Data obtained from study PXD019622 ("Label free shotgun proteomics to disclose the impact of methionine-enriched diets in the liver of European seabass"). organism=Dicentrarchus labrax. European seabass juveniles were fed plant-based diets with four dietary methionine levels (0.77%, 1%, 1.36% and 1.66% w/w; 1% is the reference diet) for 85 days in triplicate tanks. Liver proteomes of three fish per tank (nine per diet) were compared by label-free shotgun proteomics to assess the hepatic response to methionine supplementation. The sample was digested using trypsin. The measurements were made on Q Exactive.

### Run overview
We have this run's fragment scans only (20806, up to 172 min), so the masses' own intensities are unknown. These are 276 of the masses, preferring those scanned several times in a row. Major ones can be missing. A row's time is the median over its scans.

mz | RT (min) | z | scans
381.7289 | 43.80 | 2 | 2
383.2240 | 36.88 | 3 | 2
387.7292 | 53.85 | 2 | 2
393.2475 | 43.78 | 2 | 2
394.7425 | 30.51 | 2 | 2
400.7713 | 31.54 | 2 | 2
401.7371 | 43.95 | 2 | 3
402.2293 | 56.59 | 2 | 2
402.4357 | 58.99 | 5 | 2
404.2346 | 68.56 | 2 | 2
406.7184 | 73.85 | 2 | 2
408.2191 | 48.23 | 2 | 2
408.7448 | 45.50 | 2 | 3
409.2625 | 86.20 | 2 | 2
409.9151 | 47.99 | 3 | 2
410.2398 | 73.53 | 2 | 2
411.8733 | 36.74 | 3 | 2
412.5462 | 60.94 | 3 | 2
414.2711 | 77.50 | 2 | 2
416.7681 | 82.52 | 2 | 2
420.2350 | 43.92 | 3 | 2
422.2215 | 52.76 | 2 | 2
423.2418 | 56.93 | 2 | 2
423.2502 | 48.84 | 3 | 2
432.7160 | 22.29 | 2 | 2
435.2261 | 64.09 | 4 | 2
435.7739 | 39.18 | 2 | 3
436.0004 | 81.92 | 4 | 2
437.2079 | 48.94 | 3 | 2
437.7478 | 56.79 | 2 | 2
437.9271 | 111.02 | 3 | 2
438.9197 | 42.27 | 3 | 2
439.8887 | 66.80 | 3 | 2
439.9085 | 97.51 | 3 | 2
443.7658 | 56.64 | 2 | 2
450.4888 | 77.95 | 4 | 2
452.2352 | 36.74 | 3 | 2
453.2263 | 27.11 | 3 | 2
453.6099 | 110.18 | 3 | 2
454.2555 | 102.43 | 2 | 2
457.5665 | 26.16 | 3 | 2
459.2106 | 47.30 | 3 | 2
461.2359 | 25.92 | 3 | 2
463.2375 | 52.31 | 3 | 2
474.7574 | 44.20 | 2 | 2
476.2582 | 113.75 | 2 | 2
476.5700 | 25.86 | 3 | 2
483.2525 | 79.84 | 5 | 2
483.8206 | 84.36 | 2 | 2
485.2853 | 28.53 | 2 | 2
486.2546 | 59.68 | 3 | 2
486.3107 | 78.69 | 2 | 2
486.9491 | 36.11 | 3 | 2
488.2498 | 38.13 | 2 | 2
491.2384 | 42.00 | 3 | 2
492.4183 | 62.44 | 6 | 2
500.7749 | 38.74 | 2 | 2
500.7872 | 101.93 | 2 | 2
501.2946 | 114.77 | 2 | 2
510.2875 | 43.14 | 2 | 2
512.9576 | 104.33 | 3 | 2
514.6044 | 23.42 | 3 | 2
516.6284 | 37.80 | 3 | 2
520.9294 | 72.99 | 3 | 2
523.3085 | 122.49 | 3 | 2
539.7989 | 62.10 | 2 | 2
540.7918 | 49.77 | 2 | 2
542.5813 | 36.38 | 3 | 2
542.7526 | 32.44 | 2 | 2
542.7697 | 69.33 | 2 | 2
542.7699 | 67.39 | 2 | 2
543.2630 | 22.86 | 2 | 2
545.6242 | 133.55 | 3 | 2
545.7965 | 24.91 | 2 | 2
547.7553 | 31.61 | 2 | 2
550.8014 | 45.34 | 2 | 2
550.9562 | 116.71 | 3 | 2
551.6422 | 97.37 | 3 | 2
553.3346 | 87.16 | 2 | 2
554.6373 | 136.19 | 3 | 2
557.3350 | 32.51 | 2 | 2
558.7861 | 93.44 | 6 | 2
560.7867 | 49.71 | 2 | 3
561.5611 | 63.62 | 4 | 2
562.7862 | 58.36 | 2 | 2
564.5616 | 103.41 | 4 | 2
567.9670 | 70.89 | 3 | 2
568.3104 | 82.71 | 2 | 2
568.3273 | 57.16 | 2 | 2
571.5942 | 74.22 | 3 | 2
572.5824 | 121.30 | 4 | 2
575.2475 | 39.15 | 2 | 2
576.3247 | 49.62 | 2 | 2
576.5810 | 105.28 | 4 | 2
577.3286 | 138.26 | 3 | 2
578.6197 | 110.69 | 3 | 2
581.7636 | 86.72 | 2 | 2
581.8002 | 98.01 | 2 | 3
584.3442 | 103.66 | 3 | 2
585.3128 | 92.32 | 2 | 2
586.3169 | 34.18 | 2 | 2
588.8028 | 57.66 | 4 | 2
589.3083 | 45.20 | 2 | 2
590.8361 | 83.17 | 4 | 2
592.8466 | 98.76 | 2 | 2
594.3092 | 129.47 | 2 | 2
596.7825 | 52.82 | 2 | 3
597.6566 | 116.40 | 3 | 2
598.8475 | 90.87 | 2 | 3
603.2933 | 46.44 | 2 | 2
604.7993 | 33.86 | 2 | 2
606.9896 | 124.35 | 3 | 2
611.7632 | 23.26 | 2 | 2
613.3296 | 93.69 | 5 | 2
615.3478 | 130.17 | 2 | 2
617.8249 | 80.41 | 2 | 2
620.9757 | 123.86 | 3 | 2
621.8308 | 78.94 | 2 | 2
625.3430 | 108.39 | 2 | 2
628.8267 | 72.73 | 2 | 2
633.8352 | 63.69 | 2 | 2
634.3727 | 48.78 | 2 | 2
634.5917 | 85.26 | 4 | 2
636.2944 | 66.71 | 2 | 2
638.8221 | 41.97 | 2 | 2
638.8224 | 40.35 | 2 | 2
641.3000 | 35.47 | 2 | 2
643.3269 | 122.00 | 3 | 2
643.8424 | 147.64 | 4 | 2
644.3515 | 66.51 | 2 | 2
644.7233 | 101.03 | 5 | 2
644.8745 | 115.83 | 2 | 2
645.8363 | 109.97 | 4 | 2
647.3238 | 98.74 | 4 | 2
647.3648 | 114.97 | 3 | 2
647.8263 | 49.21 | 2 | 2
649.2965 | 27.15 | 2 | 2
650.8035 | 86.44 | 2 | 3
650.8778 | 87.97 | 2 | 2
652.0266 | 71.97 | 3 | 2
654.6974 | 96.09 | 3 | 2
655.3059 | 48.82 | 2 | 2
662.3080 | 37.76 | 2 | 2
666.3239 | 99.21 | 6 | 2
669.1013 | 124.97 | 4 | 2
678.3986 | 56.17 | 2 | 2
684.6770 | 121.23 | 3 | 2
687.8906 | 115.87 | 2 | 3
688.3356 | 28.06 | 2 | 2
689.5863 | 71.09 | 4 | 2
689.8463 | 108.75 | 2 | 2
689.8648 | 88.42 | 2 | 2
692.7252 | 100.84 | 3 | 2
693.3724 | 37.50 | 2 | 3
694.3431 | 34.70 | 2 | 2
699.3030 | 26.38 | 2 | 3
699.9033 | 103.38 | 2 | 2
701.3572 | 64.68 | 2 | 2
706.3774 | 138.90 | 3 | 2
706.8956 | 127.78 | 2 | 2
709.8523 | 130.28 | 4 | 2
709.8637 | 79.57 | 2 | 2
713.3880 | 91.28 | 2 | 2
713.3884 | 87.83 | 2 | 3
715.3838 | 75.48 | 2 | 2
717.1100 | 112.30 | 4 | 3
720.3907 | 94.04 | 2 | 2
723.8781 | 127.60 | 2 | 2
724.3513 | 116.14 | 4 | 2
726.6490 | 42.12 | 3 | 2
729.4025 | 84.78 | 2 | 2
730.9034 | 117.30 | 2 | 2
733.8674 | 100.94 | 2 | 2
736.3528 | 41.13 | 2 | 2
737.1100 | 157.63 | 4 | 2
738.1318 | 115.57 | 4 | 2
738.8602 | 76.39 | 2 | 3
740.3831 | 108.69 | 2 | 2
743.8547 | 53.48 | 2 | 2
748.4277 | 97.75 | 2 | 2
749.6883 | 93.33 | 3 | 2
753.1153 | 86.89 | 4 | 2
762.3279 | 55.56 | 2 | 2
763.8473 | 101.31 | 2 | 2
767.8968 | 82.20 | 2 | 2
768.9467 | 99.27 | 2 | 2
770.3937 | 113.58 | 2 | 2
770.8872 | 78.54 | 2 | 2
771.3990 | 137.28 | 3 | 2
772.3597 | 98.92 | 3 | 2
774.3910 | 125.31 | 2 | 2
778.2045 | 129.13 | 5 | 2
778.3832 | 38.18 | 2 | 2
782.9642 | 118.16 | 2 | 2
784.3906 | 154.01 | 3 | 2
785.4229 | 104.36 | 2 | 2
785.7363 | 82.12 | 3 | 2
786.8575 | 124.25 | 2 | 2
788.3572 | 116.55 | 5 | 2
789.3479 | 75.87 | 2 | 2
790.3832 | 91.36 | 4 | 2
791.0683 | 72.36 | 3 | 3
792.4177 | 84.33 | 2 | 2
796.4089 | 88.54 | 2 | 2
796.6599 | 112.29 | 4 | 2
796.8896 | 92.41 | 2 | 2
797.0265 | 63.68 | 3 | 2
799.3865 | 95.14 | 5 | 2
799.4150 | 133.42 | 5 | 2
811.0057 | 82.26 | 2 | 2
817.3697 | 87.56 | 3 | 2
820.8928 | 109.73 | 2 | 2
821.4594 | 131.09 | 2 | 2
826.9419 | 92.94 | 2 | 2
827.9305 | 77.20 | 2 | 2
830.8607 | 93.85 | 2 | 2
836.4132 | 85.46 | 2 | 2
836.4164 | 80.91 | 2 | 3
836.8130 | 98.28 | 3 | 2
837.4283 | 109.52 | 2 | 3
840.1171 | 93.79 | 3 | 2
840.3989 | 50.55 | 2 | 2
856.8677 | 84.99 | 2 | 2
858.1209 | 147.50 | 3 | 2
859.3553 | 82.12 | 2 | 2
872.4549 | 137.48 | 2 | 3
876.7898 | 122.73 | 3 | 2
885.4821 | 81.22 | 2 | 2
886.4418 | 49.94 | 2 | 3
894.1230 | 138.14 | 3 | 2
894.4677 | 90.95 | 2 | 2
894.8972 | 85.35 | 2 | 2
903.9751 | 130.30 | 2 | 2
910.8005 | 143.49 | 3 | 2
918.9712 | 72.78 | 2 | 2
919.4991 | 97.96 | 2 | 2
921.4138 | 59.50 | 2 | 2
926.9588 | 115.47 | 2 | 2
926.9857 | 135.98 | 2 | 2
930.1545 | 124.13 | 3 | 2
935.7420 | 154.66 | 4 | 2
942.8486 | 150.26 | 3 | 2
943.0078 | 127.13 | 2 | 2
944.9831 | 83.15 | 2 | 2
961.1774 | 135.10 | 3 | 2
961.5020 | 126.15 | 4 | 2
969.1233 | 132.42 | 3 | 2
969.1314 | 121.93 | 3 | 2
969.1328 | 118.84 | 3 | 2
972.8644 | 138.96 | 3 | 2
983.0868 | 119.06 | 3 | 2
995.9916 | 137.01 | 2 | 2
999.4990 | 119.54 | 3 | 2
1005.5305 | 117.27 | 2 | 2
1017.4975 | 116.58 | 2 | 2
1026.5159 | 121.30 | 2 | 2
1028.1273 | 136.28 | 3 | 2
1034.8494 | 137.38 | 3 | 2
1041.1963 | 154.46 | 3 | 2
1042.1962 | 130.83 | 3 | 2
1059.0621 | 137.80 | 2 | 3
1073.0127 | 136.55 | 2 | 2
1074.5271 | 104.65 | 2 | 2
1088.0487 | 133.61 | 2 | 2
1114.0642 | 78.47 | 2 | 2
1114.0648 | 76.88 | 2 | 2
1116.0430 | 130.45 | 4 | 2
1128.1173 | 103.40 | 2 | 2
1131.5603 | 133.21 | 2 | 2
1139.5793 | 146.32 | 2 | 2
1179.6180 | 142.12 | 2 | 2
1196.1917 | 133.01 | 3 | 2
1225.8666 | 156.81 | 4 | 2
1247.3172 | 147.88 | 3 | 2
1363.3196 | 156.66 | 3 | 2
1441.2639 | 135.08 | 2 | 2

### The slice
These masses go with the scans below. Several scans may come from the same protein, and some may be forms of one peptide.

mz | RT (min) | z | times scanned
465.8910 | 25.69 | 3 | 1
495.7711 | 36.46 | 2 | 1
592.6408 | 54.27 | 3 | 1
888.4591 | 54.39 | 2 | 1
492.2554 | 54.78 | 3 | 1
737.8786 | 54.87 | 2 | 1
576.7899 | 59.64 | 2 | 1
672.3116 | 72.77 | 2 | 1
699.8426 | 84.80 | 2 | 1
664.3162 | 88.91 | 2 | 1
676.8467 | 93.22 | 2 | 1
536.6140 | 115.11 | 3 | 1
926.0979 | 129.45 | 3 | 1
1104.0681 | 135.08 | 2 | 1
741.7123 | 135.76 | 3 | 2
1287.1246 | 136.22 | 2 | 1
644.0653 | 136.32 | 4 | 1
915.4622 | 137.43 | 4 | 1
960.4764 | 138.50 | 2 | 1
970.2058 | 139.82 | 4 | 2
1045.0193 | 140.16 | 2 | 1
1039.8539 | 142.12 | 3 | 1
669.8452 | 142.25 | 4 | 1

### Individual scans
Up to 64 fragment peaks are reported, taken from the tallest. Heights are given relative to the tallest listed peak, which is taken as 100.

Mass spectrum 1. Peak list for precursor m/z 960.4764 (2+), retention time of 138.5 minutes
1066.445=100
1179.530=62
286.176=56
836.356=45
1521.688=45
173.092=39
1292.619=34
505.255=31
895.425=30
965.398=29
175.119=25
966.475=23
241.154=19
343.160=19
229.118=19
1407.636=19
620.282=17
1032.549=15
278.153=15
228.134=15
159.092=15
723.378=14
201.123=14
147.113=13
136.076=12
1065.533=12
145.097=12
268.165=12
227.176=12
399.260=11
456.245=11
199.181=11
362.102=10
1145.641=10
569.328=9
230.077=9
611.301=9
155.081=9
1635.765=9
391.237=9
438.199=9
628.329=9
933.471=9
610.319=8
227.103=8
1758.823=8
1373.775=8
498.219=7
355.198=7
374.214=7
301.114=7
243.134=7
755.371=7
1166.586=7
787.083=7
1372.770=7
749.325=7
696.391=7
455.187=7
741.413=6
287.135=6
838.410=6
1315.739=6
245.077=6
Ions assigned:
1066.445: y9
1179.530: y10
286.176: b3
836.356: y7
1521.688: y13
173.092: b2
1292.619: y11
505.255: y4
965.398: y8
175.119: y1
343.160: internal LND
229.118: internal DL
1407.636: y12
620.282: y5
228.134: internal LN
201.123: internal DL-CO
145.097: a2
268.165: b3-H2O
227.176: internal LL
399.260: b4
456.245: internal LLND
199.181: internal LL-CO
230.077: internal ND
611.301: b6-NH3
155.081: b2-H2O
628.329: b6
610.319: b6-H2O
374.214: y3
749.325: y6
741.413: b7
245.077: internal ED
Peptide matches:
#1 TALLNDLLTESEDMAQR (very high)
Source protein: Dynamin-1-like protein (dnm1l, A0A8C4IMG3)

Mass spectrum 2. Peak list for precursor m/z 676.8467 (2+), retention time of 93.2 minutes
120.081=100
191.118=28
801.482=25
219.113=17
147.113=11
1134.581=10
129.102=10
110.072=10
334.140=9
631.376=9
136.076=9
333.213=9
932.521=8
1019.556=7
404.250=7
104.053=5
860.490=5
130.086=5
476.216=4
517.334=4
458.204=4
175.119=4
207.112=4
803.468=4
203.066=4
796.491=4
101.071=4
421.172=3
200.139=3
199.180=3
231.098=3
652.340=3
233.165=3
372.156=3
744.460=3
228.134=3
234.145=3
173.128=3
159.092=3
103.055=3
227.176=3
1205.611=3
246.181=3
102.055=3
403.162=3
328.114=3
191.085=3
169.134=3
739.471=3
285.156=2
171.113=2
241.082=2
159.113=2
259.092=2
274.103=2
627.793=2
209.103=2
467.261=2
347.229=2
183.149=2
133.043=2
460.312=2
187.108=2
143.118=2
Ions assigned:
120.081: imm. F
191.118: a2
801.482: y8
219.113: b2
147.113: y1
1134.581: y11
129.102: y1-H2O
334.140: b3
631.376: y6
333.213: y3
932.521: y9
1019.556: y10
404.250: y4
104.053: imm. M
130.086: y1-NH3
517.334: y5
203.066: internal DS
421.172: b4
200.139: internal LN-CO
744.460: y7
228.134: internal LN
1205.611: y12
246.181: y2
403.162: b4-H2O
285.156: internal GLN
171.113: internal GL
159.113: internal SV-CO
274.103: internal ADS
187.108: internal SV
143.118: internal GL-CO
Peptide matches:
#1 FADSMGLNLASVK (very high)
Source protein: Protein phosphatase 1 regulatory subunit 3G (ppp1r3g, A0A8P4FXZ4)

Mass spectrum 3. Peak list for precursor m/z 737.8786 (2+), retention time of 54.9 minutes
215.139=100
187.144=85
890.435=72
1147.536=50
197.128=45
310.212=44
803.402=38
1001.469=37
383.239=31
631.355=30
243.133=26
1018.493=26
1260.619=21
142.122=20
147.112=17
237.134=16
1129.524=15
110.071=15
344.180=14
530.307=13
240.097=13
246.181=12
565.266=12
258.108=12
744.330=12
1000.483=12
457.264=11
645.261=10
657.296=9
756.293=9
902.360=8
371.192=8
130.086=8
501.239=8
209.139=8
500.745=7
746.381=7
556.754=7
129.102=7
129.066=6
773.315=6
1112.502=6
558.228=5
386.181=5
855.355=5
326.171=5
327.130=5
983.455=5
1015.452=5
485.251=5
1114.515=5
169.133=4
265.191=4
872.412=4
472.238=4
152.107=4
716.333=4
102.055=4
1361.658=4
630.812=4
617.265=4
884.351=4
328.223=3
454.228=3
Ions assigned:
215.139: b2
187.144: a2
890.435: y8
1147.536: y10
197.128: b2-H2O
310.212: b3-H2O
803.402: y7
1001.469: y9-NH3
383.239: y3
631.355: y5
243.133: internal IE
1018.493: y9
1260.619: y11
147.112: y1
237.134: internal HV
1129.524: y10-H2O
110.071: imm. H
344.180: internal TIE
530.307: y4
240.097: internal EQ-H2O
246.181: y2
565.266: y10-H2O 2+
258.108: internal EQ
1000.483: y9-H2O
457.264: b4
371.192: internal IEQ
130.086: y1-NH3
501.239: y9-NH3 2+
209.139: internal HV-CO
500.745: y9-H2O 2+
746.381: y6
129.102: y1-H2O
386.181: internal TFH
326.171: internal TIE-H2O
485.251: internal TFHV
472.238: internal TIEQ
102.055: imm. E
1361.658: y12
630.812: y11 2+
328.223: b3
Peptide matches:
#1 ITIEQSGDTFHVK (very high)
Source protein: Cellular retinoic acid-binding protein 1 (IGFBP, W8FWJ4)

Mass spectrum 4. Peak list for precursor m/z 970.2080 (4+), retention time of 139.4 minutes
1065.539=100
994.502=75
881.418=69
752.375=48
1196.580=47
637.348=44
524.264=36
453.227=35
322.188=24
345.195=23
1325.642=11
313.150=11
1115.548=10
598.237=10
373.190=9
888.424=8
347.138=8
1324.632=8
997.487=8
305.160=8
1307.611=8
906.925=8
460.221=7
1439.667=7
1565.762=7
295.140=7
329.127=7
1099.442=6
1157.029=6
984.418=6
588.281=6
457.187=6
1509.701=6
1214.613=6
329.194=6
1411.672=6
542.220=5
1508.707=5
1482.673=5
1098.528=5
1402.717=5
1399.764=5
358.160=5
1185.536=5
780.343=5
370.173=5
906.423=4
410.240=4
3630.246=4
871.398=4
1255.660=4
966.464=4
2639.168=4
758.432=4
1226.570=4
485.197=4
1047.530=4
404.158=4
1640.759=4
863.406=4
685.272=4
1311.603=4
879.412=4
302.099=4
Ions assigned:
1065.539: y9
994.502: y8
881.418: y7
752.375: y6
1196.580: y10
637.348: y5
524.264: y4
453.227: y3
322.188: y2
345.195: a4
1325.642: y11 isotope
313.150: internal PSQ
1115.548: b11
373.190: b4
888.424: b9
347.138: internal SQM
1324.632: y11
997.487: b20-H2O 2+
305.160: y2-NH3
1307.611: y11-NH3
906.925: b18 2+ isotope
460.221: b5
295.140: internal PSQ-H2O
329.127: internal SQM-H2O
1157.029: b23 2+
588.281: b6
1509.701: y13 isotope
1214.613: b12
1411.672: y12
1508.707: y13
1098.528: b11-NH3
358.160: internal LED
1185.536: b24 2+
370.173: internal GPSQ
906.423: b18 2+
871.398: b9-NH3
1047.530: y9-H2O
404.158: internal C[Carbamidomethyl]GVS
863.406: y7-H2O
302.099: internal GED
Peptide matches:
#1 MGAISQSNVNLVGSHC[Carbamidomethyl]GVSIGEDGPSQMALEDLAMFR (very high)
Source protein: Transketolase (tktb, A0A8C4HB22)

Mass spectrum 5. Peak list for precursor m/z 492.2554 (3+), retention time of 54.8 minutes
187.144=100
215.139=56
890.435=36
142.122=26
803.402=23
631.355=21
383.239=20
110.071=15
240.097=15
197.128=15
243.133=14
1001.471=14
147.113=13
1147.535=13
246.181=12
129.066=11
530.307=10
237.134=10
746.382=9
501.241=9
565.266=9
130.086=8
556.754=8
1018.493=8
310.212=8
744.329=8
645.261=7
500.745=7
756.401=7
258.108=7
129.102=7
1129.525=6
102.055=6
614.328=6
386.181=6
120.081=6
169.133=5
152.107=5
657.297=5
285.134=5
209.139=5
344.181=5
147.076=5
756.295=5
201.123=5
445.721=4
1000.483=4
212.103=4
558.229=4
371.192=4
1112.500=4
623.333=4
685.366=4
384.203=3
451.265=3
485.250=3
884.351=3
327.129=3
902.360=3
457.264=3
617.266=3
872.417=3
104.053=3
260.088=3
The same neutral mass as scan 3, at another charge and at about the same time. The peaks in common include scan 3's y3, y4, y5, y6, y7, y8, y9 and y10.
Ions assigned:
187.144: a2
215.139: b2
890.435: y8
803.402: y7
631.355: y5
383.239: y3
110.071: imm. H
240.097: internal EQ-H2O
197.128: b2-H2O
243.133: internal IE
1001.471: y9-NH3
147.113: y1
1147.535: y10
246.181: y2
530.307: y4
237.134: internal HV
746.382: y6
501.241: y9-NH3 2+
565.266: y10-H2O 2+
130.086: y1-NH3
1018.493: y9
310.212: b3-H2O
500.745: y9-H2O 2+
258.108: internal EQ
129.102: y1-H2O
1129.525: y10-H2O
102.055: imm. E
614.328: y5-NH3
386.181: internal TFH
120.081: imm. F
285.134: internal FH
209.139: internal HV-CO
344.181: internal TIE
445.721: y8 2+
1000.483: y9-H2O
384.203: internal FHV
485.250: internal TFHV
457.264: b4
872.417: y8-H2O
260.088: internal SGD
Peptide matches:
#1 ITIEQSGDTFHVK (very high)
Source protein: Cellular retinoic acid-binding protein 1 (IGFBP, W8FWJ4)
Probably co-isolated: EVAAYLYR (2+), giving b4 371.192, y3 451.265, y5 685.366, y6 756.401

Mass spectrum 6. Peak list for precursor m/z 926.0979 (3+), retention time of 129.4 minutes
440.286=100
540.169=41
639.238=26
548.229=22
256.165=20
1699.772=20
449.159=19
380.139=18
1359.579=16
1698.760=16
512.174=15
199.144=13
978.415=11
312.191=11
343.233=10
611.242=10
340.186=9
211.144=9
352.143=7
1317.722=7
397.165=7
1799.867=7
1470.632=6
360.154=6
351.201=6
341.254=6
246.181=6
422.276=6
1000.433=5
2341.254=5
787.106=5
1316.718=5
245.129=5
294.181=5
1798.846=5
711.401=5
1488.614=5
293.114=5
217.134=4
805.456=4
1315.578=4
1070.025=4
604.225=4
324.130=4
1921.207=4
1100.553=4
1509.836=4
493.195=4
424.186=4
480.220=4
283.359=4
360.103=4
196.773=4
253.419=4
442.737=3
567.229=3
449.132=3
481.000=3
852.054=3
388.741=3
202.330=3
Ions assigned:
440.286: y4
540.169: b4
639.238: b5
380.139: b3
512.174: a4
978.415: b8
343.233: y3
611.242: a5
340.186: internal PLE
352.143: a3
397.165: internal VHC[Carbamidomethyl]
360.154: internal PFD
246.181: y2
422.276: y4-H2O
294.181: internal PPV
1798.846: y15
805.456: y7
1315.578: b22 2+
604.225: internal PFDED
480.220: internal NHLD
360.103: internal DED
Peptide matches:
#1 C[Pyro-carbamidomethyl]VHC[Carbamidomethyl]VPLEPFDEDYLNHLDPPVK (low)
Source protein: Nuclear protein localization protein 4 homolog (nploc4, A0A8P4FZC7), if the peptide is right

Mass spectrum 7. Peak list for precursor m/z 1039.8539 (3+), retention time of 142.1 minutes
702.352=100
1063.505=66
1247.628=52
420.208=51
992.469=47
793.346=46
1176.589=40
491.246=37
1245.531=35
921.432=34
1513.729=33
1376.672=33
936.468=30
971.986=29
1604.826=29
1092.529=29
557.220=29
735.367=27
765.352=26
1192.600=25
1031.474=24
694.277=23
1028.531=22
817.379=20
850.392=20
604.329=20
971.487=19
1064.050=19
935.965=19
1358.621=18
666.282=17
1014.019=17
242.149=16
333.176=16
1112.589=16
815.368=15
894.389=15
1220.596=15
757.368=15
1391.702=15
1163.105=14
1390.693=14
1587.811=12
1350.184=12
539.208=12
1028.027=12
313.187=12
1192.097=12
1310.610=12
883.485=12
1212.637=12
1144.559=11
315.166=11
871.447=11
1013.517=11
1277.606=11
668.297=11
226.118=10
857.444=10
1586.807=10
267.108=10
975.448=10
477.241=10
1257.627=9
Ions assigned:
1063.505: y11
1247.628: y13
420.208: y4
992.469: y10
793.346: b7
1176.589: y12
491.246: y5
921.432: y9
1513.729: y15
1376.672: y14
936.468: b18 2+ isotope
971.986: b19 2+ isotope
1604.826: b16
1092.529: b10
557.220: b5
735.367: y7
765.352: a7
1192.600: a12
694.277: b6
1028.531: b20 2+ isotope
850.392: y8
604.329: y6
971.487: b19 2+
935.965: b18 2+
666.282: a6
1014.019: y21 2+ isotope
242.149: internal AGI
333.176: y3
1112.589: y23 2+
894.389: b8
1220.596: b12
757.368: y15 2+
1391.702: b14 isotope
1163.105: y24 2+
1390.693: b14
1587.811: b16-NH3
539.208: b5-H2O
1028.027: b20 2+
1192.097: b24 2+
1212.637: y25 2+
315.166: y3-H2O
871.447: b17 2+
1013.517: y21 2+
1277.606: b13
1586.807: b16-H2O
267.108: internal HE
975.448: b9-H2O
1257.627: b25 2+
Peptide matches:
#1 [Gln->pyro-Glu]-QSDKDHVTVVGAGITLHEALAAADMLASEGK (very high)
Source protein: Transketolase (tktb, A0A8C4HB22)

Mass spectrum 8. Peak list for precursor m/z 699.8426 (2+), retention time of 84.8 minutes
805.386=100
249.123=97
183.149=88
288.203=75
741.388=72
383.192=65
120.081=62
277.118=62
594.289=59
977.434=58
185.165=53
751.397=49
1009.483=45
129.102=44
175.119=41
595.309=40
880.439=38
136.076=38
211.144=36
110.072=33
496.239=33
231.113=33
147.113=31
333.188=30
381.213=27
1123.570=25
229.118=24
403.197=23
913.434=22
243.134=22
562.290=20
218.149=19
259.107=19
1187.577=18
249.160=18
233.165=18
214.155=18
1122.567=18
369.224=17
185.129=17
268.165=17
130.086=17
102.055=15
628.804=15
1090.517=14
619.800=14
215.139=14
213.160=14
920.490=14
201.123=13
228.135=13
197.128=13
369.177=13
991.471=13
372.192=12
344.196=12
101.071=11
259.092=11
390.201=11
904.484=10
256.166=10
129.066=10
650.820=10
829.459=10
Ions assigned:
249.123: a2
120.081: imm. F
277.118: b2
751.397: y7
1009.483: y9
129.102: y1-H2O
595.309: y5
880.439: y8
136.076: imm. Y
496.239: y4
147.113: y1
381.213: y3
218.149: y2
259.107: b2-H2O
1122.567: y10
130.086: y1-NH3
102.055: a1
201.123: y2-NH3
991.471: y9-H2O
372.192: b3-H2O
390.201: b3
256.166: internal GVV
Peptide matches:
#1 EFIEEGVVDYAK (very high)
Source protein: Large ribosomal subunit protein mL43 (MRPL43, E6ZHX4)

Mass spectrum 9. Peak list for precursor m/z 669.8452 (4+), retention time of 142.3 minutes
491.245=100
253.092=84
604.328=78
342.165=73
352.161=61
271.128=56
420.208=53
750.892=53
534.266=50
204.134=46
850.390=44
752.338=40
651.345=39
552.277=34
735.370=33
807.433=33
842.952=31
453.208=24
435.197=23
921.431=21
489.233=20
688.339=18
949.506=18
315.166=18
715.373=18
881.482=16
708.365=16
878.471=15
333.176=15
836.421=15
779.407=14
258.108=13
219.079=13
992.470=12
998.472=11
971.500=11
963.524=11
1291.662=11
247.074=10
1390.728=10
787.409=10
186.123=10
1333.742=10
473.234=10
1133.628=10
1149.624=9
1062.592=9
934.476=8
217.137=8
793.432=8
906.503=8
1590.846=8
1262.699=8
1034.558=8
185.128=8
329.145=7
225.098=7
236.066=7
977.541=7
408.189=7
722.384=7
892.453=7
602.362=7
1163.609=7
Against scan 7, the neutral mass is about 441.19 Da lighter. Shared peaks include that scan's y3, y4, y5, y6, y7, y8, y9 and y10. Shifted by that mass: scan 7's b6 to 253.092 (b2 here), b7 to 352.161 (b3 here), b8 to 453.208 (b4 here), b10 to 651.345 (b6 here), b12 to 779.407 (b8 here).
Ions assigned:
491.245: y5
253.092: b2
604.328: y6
352.161: b3
420.208: y4
750.892: b15 2+
534.266: b5-H2O
204.134: y2
850.390: y8
651.345: b6
552.277: b5
735.370: y7
807.433: b16 2+
842.952: b17 2+
453.208: b4
435.197: b4-H2O
921.431: y9
949.506: b10
315.166: y3-H2O
715.373: b14 2+
708.365: b7
878.471: b18 2+
333.176: y3
836.421: b9
779.407: b8
258.108: internal AAD
219.079: internal DM-CO
992.470: y10
971.500: b20 2+
247.074: internal DM
186.123: y2-H2O
473.234: y5-H2O
185.128: internal AL
329.145: internal AAAD
225.098: a2
Peptide matches:
#1 DHVTVVGAGITLHEALAAADMLASEGK (very high)
Source protein: Transketolase (tktb, A0A8C4HB22)

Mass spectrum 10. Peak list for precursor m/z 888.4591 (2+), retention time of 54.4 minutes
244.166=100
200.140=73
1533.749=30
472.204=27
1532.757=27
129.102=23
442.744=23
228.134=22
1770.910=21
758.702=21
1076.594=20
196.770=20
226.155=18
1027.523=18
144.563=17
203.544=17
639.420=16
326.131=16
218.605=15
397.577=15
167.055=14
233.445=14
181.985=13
Ions assigned:
244.166: y2
200.140: a2
1533.749: b13 isotope
472.204: b4
1532.757: b13
129.102: y1-H2O
228.134: b2
1076.594: y9
226.155: y2-H2O
639.420: y6
Peptide matches:
#1 NIEDLDNWHGKPIPK (high)
Source protein: Transketolase (tktb, A0A8C4HB22)

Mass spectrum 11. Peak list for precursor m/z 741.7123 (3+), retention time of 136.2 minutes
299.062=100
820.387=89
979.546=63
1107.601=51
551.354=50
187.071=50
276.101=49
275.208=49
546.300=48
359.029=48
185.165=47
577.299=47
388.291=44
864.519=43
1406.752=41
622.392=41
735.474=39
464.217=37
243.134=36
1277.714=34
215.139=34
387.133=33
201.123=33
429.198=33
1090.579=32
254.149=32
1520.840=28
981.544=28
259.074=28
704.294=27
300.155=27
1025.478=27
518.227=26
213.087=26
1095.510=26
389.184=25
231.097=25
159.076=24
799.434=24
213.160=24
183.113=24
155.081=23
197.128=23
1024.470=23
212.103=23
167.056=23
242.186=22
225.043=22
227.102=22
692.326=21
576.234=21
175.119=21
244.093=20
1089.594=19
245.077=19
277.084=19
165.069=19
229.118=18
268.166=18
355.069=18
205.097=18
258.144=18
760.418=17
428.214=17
Ions assigned:
979.546: y8
1107.601: y9
551.354: y4
187.071: b2
275.208: y2
388.291: y3
864.519: y7
1406.752: y12
622.392: y5
735.474: y6
1277.714: y11
429.198: b4
1090.579: y9-NH3
704.294: b6
300.155: b3
518.227: internal LEM[Oxidation]Q
389.184: internal M[Oxidation]QI
159.076: a2
576.234: b5
1089.594: y9-H2O
760.418: y13 2+
428.214: internal QIEG
Peptide matches:
#1 ADLEM[Oxidation]QIEGLQDELAYLKK (very high)
Source protein: Keratin 93 (krt94, A0A8C4ILG3) (or a close relative)

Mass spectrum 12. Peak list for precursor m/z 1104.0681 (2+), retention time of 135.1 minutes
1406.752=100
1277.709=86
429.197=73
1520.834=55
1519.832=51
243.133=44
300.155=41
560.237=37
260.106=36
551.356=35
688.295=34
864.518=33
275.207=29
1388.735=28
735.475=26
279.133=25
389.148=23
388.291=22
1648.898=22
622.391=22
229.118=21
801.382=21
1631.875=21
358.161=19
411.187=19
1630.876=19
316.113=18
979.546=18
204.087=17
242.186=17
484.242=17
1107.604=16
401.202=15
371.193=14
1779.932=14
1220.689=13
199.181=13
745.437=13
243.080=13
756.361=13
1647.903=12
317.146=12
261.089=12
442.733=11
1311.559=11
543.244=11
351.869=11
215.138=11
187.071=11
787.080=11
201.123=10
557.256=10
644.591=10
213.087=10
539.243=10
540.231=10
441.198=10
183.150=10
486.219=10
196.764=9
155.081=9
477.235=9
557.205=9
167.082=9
Compared with scan 11, the neutral mass is about 15.99 Da lighter. Shared peaks include scan 11's y4, y5, y6, y7, y8, y9, y11 and y12. Moved by the same mass: that scan's b5 to 560.237, b6 to 688.295.
Ions assigned:
1406.752: y12
1277.709: y11
429.197: b4
1520.834: y13 isotope
1519.832: y13
243.133: internal LE
300.155: b3
560.237: b5
260.106: internal MQ
551.356: y4
688.295: b6
864.518: y7
275.207: y2
1388.735: y12-H2O
735.475: y6
389.148: internal EMQ
388.291: y3
1648.898: y14 isotope
622.391: y5
229.118: internal DL
801.382: b7
1631.875: y14-NH3 isotope
358.161: internal DLE
411.187: b4-H2O
1630.876: y14-NH3
979.546: y8
242.186: internal LK
1107.604: y9
401.202: a4
371.193: internal QIE
1220.689: y10
243.080: internal EM-H2O
1647.903: y14
261.089: internal EM
215.138: internal LE-CO
187.071: b2
201.123: internal DL-CO
486.219: internal LQDE
477.235: internal ELAY
Peptide matches:
#1 ADLEMQIEGLQDELAYLKK (very high)
Source protein: Keratin 93 (krt94, A0A8C4ILG3) (or a close relative)

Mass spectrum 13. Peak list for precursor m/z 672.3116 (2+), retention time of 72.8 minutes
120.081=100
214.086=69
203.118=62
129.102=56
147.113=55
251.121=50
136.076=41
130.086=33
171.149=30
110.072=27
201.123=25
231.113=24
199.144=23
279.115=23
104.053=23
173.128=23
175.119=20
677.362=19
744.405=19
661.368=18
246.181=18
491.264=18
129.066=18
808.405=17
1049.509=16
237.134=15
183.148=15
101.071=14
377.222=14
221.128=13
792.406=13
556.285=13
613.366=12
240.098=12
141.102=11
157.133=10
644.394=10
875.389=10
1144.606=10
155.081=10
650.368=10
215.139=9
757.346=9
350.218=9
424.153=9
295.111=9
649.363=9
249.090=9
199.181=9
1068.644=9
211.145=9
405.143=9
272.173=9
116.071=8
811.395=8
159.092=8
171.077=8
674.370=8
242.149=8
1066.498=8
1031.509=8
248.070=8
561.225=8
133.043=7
Ions assigned:
120.081: imm. F
129.102: y1-H2O
147.113: y1
130.086: y1-NH3
231.113: b2-CH4SO
104.053: imm. M
661.368: y6
246.181: y2
491.264: y4
1049.509: y9
101.071: imm. Q
377.222: y3
792.406: y7
424.153: b3
295.111: b2
405.143: internal M[Oxidation]EQ
1031.509: y9-H2O
Peptide matches:
#1 FM[Oxidation]EQMGINMVK (very high)
Source protein: Cellular retinoic acid-binding protein 1 (IGFBP, W8FWJ4)

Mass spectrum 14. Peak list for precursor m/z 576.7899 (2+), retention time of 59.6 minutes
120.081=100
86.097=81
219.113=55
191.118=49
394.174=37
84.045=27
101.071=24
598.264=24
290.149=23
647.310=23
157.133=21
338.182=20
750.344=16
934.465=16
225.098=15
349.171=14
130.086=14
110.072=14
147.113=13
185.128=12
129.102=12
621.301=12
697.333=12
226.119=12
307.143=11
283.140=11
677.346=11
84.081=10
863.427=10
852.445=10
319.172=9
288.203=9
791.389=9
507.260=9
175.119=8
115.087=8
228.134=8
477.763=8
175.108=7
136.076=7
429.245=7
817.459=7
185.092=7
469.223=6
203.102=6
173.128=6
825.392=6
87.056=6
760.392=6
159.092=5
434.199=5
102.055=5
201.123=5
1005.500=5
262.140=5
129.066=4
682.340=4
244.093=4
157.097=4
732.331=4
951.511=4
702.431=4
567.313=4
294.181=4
Ions assigned:
120.081: imm. F
86.097: imm. L/I
219.113: b2
191.118: a2
394.174: y3
84.045: imm. E-H2O
290.149: b3
157.133: internal AL-CO
750.344: y6
934.465: y8
130.086: y1-NH3
147.113: y1
185.128: internal AL
129.102: y1-H2O
621.301: y5
307.143: y2
84.081: imm. K-NH3
863.427: y7
507.260: y4
228.134: internal NI
173.128: internal IS-CO
87.056: imm. N
102.055: imm. E
201.123: internal IS
1005.500: y9
244.093: internal EN
732.331: y6-H2O
Peptide matches:
#1 FAALENISC[Carbamidomethyl]K (very high)
Source protein: Nuclear protein localization protein 4 homolog (nploc4, A0A8P4FZC7)
Probably co-isolated: SHLMEVQLNGGTISDK (3+), giving b2 225.098, y2 262.140, b3 338.182, y3 349.171, b4 469.223, b5 598.264, y7 677.346, b6 697.333, y8 791.389, b7 825.392

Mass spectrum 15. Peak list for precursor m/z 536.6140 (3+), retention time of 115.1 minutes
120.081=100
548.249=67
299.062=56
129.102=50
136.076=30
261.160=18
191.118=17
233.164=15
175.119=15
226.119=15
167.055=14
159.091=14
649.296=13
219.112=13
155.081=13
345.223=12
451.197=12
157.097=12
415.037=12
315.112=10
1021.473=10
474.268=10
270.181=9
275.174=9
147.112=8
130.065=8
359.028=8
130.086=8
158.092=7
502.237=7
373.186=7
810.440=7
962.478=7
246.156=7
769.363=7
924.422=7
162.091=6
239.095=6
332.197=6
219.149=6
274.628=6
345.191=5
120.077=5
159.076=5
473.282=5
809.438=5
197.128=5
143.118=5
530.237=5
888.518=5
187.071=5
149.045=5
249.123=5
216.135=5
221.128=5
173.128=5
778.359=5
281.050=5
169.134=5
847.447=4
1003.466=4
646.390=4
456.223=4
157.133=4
Ions assigned:
120.081: imm. F
548.249: y5
129.102: a2
261.160: internal LF
191.118: internal FA-CO
233.164: internal LF-CO
226.119: internal PGA
649.296: y6
219.112: internal FA
155.081: internal PG
451.197: y4
157.097: b2
315.112: internal PGC[Carbamidomethyl]
1021.473: y10
270.181: b3
147.112: y1
130.086: y1-NH3
502.237: y10-H2O 2+
373.186: internal PGAF
924.422: y9
332.197: internal LFA
274.628: y5 2+
197.128: internal VP
530.237: y5-H2O
249.123: internal FT
216.135: y2-H2O
221.128: internal FT-CO
778.359: y7-H2O
169.134: internal VP-CO
1003.466: y10-H2O
Peptide matches:
#1 GVLFAVPGAFTPGC[Carbamidomethyl]SK (very high)
Source protein: Peroxiredoxin-5 (A0A8K2A5E9)

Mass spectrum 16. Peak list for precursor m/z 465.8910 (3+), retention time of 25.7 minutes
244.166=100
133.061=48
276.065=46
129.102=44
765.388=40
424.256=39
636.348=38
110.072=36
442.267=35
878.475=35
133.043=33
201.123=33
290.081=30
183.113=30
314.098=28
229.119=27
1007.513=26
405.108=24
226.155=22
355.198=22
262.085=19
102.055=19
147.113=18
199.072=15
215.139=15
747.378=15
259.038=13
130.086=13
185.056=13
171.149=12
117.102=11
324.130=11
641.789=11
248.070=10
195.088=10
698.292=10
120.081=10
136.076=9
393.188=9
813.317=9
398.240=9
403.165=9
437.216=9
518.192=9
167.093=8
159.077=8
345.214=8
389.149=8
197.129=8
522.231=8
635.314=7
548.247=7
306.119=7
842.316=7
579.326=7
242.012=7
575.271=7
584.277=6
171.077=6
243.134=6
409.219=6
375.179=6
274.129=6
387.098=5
Ions assigned:
244.166: y2
276.065: internal DC[Carbamidomethyl]
129.102: y1-H2O
765.388: y7
424.256: y4-H2O
636.348: y6
110.072: imm. H
442.267: y4
878.475: y8
133.043: imm. C(cam)
201.123: a2
290.081: internal C[Carbamidomethyl]E
229.119: b2
1007.513: y9
405.108: internal DC[Carbamidomethyl]E
226.155: y2-H2O
262.085: internal C[Carbamidomethyl]E-CO
102.055: imm. E
147.113: y1
215.139: internal EL-CO
747.378: y7-H2O
130.086: y1-NH3
324.130: internal EGH
641.789: y11 2+
248.070: internal DC[Carbamidomethyl]-CO
195.088: internal GH
393.188: internal GHPT
403.165: internal C[Carbamidomethyl]EL
437.216: internal LEGH
518.192: b4
167.093: internal GH-CO
345.214: y3
389.149: b3
306.119: internal EGH-H2O
579.326: y5
575.271: y10-H2O 2+
584.277: y10 2+
243.134: internal EL
387.098: internal DC[Carbamidomethyl]E-H2O
Peptide matches:
#1 IDC[Carbamidomethyl]ELEGHPTPK (very high)
Source protein: Transketolase (tktb, A0A8C4HB22)

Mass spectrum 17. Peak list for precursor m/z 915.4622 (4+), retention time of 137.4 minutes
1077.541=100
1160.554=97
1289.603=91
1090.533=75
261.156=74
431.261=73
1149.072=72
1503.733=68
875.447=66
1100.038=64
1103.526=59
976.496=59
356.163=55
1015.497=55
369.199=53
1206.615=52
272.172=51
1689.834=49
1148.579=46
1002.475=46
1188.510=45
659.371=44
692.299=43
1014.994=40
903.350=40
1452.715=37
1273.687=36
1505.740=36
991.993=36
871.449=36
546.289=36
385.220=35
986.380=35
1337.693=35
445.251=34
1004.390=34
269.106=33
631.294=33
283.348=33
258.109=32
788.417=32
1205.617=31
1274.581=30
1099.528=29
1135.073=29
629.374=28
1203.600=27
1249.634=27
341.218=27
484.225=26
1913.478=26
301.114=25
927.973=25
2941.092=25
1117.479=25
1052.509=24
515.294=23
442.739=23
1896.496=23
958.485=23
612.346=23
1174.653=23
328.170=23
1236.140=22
Ions assigned:
1077.541: y10
1090.533: b19-H2O 2+
261.156: y2
431.261: y4
1149.072: b20 2+
875.447: y8
976.496: y9
1148.579: y11
659.371: y6
991.993: b16 2+
546.289: y5
385.220: b3
788.417: y7
1205.617: b21 2+
1249.634: y12
958.485: y9-H2O
612.346: b5
Peptide matches:
#1 RLDQVEQELNELRETEGGTVLTATTSELDGINK (high)
Source protein: Structural maintenance of chromosomes protein (smc3, A0A8C4DIC9)

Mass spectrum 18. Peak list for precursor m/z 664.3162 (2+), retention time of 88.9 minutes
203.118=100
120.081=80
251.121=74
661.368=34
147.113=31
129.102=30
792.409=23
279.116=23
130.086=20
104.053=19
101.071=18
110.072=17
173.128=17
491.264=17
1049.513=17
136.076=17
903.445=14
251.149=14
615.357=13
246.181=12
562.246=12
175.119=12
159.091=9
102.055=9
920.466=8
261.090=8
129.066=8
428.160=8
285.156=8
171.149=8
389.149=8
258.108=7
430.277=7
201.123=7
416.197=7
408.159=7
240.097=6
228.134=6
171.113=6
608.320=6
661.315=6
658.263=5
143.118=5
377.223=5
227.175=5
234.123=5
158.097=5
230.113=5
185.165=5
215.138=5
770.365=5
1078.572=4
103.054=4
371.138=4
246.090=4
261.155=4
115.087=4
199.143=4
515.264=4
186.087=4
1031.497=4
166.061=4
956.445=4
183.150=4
Against scan 13, this peptide measures about 15.99 Da lighter. Recurring here: scan 13's y1, y2, y3, y4, y6, y7 and y9. Shifted by that mass: scan 13's b2 to 279.116, b3 to 408.159.
Ions assigned:
120.081: imm. F
251.121: a2
661.368: y6
147.113: y1
129.102: y1-H2O
792.409: y7
279.116: b2
130.086: y1-NH3
104.053: imm. M
101.071: imm. Q
491.264: y4
1049.513: y9
903.445: y8-NH3
246.181: y2
102.055: imm. E
920.466: y8
261.090: internal ME
285.156: internal GIN
389.149: internal MEQ
258.108: internal EQ
416.197: internal MGIN
408.159: b3
240.097: internal EQ-H2O
228.134: internal IN
171.113: internal GI
143.118: internal GI-CO
377.223: y3
230.113: internal EQ-CO
371.138: internal MEQ-H2O
246.090: internal NM
1031.497: y9-H2O
Peptide matches:
#1 FMEQMGINMVK (very high)
Source protein: Cellular retinoic acid-binding protein 1 (IGFBP, W8FWJ4)

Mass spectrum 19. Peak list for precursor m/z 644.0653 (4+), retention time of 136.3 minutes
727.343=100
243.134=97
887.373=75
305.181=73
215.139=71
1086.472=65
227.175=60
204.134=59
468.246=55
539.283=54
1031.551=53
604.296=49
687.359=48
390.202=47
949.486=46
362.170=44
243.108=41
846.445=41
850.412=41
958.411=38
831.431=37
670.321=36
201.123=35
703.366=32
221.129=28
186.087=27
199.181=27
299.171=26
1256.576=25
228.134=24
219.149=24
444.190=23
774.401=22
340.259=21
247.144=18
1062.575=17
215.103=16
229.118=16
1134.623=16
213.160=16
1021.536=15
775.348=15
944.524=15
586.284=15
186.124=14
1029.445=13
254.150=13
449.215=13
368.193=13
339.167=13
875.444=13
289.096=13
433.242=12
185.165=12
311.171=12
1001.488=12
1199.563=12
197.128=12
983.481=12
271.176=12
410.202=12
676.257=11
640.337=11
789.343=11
Ions assigned:
727.343: y7
243.134: b2
887.373: y8
305.181: y3
215.139: a2
1086.472: y11
204.134: y2
468.246: y4
539.283: y5
604.296: b5
390.202: b3
362.170: internal FVD
243.108: internal GQG
958.411: y9
670.321: y6
201.123: internal SL
703.366: b6
186.087: internal GQ
299.171: internal LGQ
1256.576: y13
228.134: internal GLG
219.149: internal FV-CO
444.190: y8 2+
774.401: b7
247.144: internal FV
215.103: internal VD
586.284: b5-H2O
186.124: y2-H2O
1029.445: y10
875.444: b8
289.096: internal AC[Carbamidomethyl]G
1001.488: b10-H2O
1199.563: y12
Peptide matches:
#1 LEFVDVATGSLGQGLGAAC[Carbamidomethyl]GMAYTGK (very high)
Source protein: Transketolase (tktb, A0A8C4HB22)

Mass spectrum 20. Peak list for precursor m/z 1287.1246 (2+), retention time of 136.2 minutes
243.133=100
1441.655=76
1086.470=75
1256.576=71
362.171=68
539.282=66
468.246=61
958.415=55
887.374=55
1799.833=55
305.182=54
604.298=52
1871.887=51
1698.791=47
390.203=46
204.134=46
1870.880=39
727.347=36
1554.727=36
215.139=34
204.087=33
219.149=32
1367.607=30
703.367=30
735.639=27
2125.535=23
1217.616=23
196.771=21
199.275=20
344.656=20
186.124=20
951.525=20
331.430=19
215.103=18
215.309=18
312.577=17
Same neutral mass as scan 19, in a different charge state and at about the same time. Shared peaks include that scan's y3, y4, y5, y7, y8, y9, y11 and y13.
Ions assigned:
243.133: b2
1441.655: y15
1086.470: y11
1256.576: y13
362.171: internal FVD
539.282: y5
468.246: y4
958.415: y9
887.374: y8
1799.833: y19
305.182: y3
604.298: b5
1871.887: y20 isotope
1698.791: y18
390.203: b3
204.134: y2
1870.880: y20
727.347: y7
215.139: a2
1367.607: y14-NH3
703.367: b6
186.124: y2-H2O
215.103: internal VD
Peptide matches:
#1 LEFVDVATGSLGQGLGAAC[Carbamidomethyl]GMAYTGK (very high)
Source protein: Transketolase (tktb, A0A8C4HB22)

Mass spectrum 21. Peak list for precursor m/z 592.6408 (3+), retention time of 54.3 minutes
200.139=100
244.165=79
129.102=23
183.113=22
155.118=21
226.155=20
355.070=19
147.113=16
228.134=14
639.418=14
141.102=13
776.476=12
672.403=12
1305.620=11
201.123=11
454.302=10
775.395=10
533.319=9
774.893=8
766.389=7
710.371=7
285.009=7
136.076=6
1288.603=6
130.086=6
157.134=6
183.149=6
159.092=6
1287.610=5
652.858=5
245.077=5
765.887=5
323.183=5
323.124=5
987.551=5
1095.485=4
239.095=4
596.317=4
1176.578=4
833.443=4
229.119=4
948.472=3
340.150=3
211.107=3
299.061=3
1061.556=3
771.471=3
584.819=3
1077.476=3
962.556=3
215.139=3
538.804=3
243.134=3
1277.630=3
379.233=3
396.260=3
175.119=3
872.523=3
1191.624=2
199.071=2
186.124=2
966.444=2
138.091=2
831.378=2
The same neutral mass as scan 10, at another charge and at about the same time. Shared peaks include scan 10's b2, y2 and y6.
Ions assigned:
200.139: a2
244.165: y2
129.102: y1-H2O
226.155: y2-H2O
147.113: y1
228.134: b2
639.418: y6
776.476: y7
201.123: internal DL-CO
454.302: y4
775.395: y13 2+ isotope
774.893: y13 2+
766.389: y13-H2O 2+ isotope
710.371: y12 2+
130.086: y1-NH3
159.092: imm. W
652.858: y11 2+
245.077: internal ED
765.887: y13-H2O 2+
323.183: internal HGK
596.317: y10 2+
229.119: internal DL
340.150: b3-NH3
211.107: b2-NH3
962.556: y8
215.139: internal IE-CO
538.804: y9 2+
243.134: internal IE
396.260: internal GKPI
1191.624: y10
186.124: internal GK
Peptide matches:
#1 NIEDLDNWHGKPIPK (very high)
Source protein: Transketolase (tktb, A0A8C4HB22)

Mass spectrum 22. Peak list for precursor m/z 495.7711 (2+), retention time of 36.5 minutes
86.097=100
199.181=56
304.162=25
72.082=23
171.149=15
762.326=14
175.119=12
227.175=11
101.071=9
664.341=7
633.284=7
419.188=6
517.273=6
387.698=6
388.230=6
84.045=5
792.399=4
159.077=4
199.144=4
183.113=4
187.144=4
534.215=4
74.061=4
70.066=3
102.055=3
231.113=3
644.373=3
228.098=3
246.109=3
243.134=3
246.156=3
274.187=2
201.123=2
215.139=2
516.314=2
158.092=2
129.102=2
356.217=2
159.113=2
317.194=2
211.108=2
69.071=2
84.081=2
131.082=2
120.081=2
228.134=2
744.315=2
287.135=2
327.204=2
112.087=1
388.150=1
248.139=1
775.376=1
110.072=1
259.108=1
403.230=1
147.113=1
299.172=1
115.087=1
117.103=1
Ions assigned:
72.082: imm. V
171.149: a2
175.119: y1
101.071: imm. Q
664.341: y6
517.273: y5
387.698: y7-H2O 2+
388.230: y4
84.045: imm. E-H2O
792.399: y7
199.144: b2
102.055: imm. E
246.156: y2
158.092: y1-NH3
317.194: y3
120.081: imm. F
327.204: b3
112.087: imm. R-NH3
775.376: y7-NH3
Peptide matches:
#1 VVQFEAAAR (very high)
Source protein: Copine-3 (LOC127369596, A0A8C4H6K2)

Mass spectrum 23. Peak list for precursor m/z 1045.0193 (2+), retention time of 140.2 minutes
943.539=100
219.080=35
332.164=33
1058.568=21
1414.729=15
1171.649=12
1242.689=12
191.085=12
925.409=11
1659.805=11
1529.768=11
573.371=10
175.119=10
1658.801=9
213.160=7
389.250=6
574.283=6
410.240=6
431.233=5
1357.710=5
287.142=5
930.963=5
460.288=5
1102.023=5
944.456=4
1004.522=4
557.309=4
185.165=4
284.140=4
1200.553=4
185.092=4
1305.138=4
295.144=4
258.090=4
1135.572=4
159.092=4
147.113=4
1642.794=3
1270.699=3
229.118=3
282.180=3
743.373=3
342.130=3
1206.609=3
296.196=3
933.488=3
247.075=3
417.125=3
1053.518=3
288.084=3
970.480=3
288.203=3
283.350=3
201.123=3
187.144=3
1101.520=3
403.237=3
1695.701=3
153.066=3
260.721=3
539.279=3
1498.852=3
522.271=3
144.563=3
Ions assigned:
943.539: y8
219.080: b2
332.164: b3
1058.568: y9
1414.729: y13
1171.649: y10
1242.689: y11
191.085: a2
1659.805: y15 isotope
1529.768: y14
573.371: y5
175.119: y1
1658.801: y15
213.160: internal LV
389.250: y3
431.233: b4
1357.710: y12
460.288: y4
185.165: internal LV-CO
258.090: internal PC[Carbamidomethyl]
229.118: internal VE
417.125: internal EDGD
288.084: internal DGD
288.203: y2
201.123: internal VE-CO
403.237: a4
Peptide matches:
#1 SMLVEDGDALDPC[Carbamidomethyl]ILATLR (very high)
Source protein: Phosphorylase b kinase regulatory subunit (phka2, A0A8C4I745)

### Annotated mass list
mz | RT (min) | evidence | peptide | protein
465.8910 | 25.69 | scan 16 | IDC[Carbamidomethyl]ELEGHPTPK | tktb
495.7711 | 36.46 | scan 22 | VVQFEAAAR | Copine-3 (A0A8C4H6K2)
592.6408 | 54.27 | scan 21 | NIEDLDNWHGKPIPK | tktb
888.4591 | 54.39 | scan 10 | NIEDLDNWHGKPIPK | tktb
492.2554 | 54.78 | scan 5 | ITIEQSGDTFHVK | IGFBP
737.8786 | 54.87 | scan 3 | ITIEQSGDTFHVK | IGFBP
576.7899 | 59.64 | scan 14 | FAALENISC[Carbamidomethyl]K | nploc4
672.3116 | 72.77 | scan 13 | FM[Oxidation]EQMGINMVK | IGFBP
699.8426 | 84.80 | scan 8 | EFIEEGVVDYAK | MRPL43
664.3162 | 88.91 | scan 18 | FMEQMGINMVK | IGFBP
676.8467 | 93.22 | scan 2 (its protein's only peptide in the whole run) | FADSMGLNLASVK | ppp1r3g (rests on one peptide)
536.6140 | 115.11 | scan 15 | GVLFAVPGAFTPGC[Carbamidomethyl]SK | Peroxiredoxin-5 (A0A8K2A5E9)
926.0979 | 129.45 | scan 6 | C[Pyro-carbamidomethyl]VHC[Carbamidomethyl]VPLEPFDEDYLNHLDPPVK (only a guess) | nploc4, if the peptide is right
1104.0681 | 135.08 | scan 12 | ADLEMQIEGLQDELAYLKK | krt94 (or a close relative)
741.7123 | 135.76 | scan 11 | ADLEM[Oxidation]QIEGLQDELAYLKK | krt94 (or a close relative)
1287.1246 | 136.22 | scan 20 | LEFVDVATGSLGQGLGAAC[Carbamidomethyl]GMAYTGK | tktb
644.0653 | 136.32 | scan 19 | LEFVDVATGSLGQGLGAAC[Carbamidomethyl]GMAYTGK | tktb
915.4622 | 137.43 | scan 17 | RLDQVEQELNELRETEGGTVLTATTSELDGINK | smc3
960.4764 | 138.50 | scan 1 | TALLNDLLTESEDMAQR | dnm1l
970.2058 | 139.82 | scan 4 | MGAISQSNVNLVGSHC[Carbamidomethyl]GVSIGEDGPSQMALEDLAMFR | tktb
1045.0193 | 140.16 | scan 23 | SMLVEDGDALDPC[Carbamidomethyl]ILATLR | phka2
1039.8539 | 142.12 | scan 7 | [Gln->pyro-Glu]-QSDKDHVTVVGAGITLHEALAAADMLASEGK | tktb
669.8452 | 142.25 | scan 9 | DHVTVVGAGITLHEALAAADMLASEGK | tktb

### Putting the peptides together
- Scans 3, 5, 13 and 18: 2 peptides of Cellular retinoic acid-binding protein 1 (IGFBP, W8FWJ4). These scans cover residues 18-28 and 39-51 of its 132 residues.
- Scans 4, 7, 9, 10, 16, 19, 20 and 21: 6 peptides of Transketolase (tktb, A0A8C4HB22). These scans cover residues 103-140, 253-267, 406-442 and 501-531 of its 629 residues.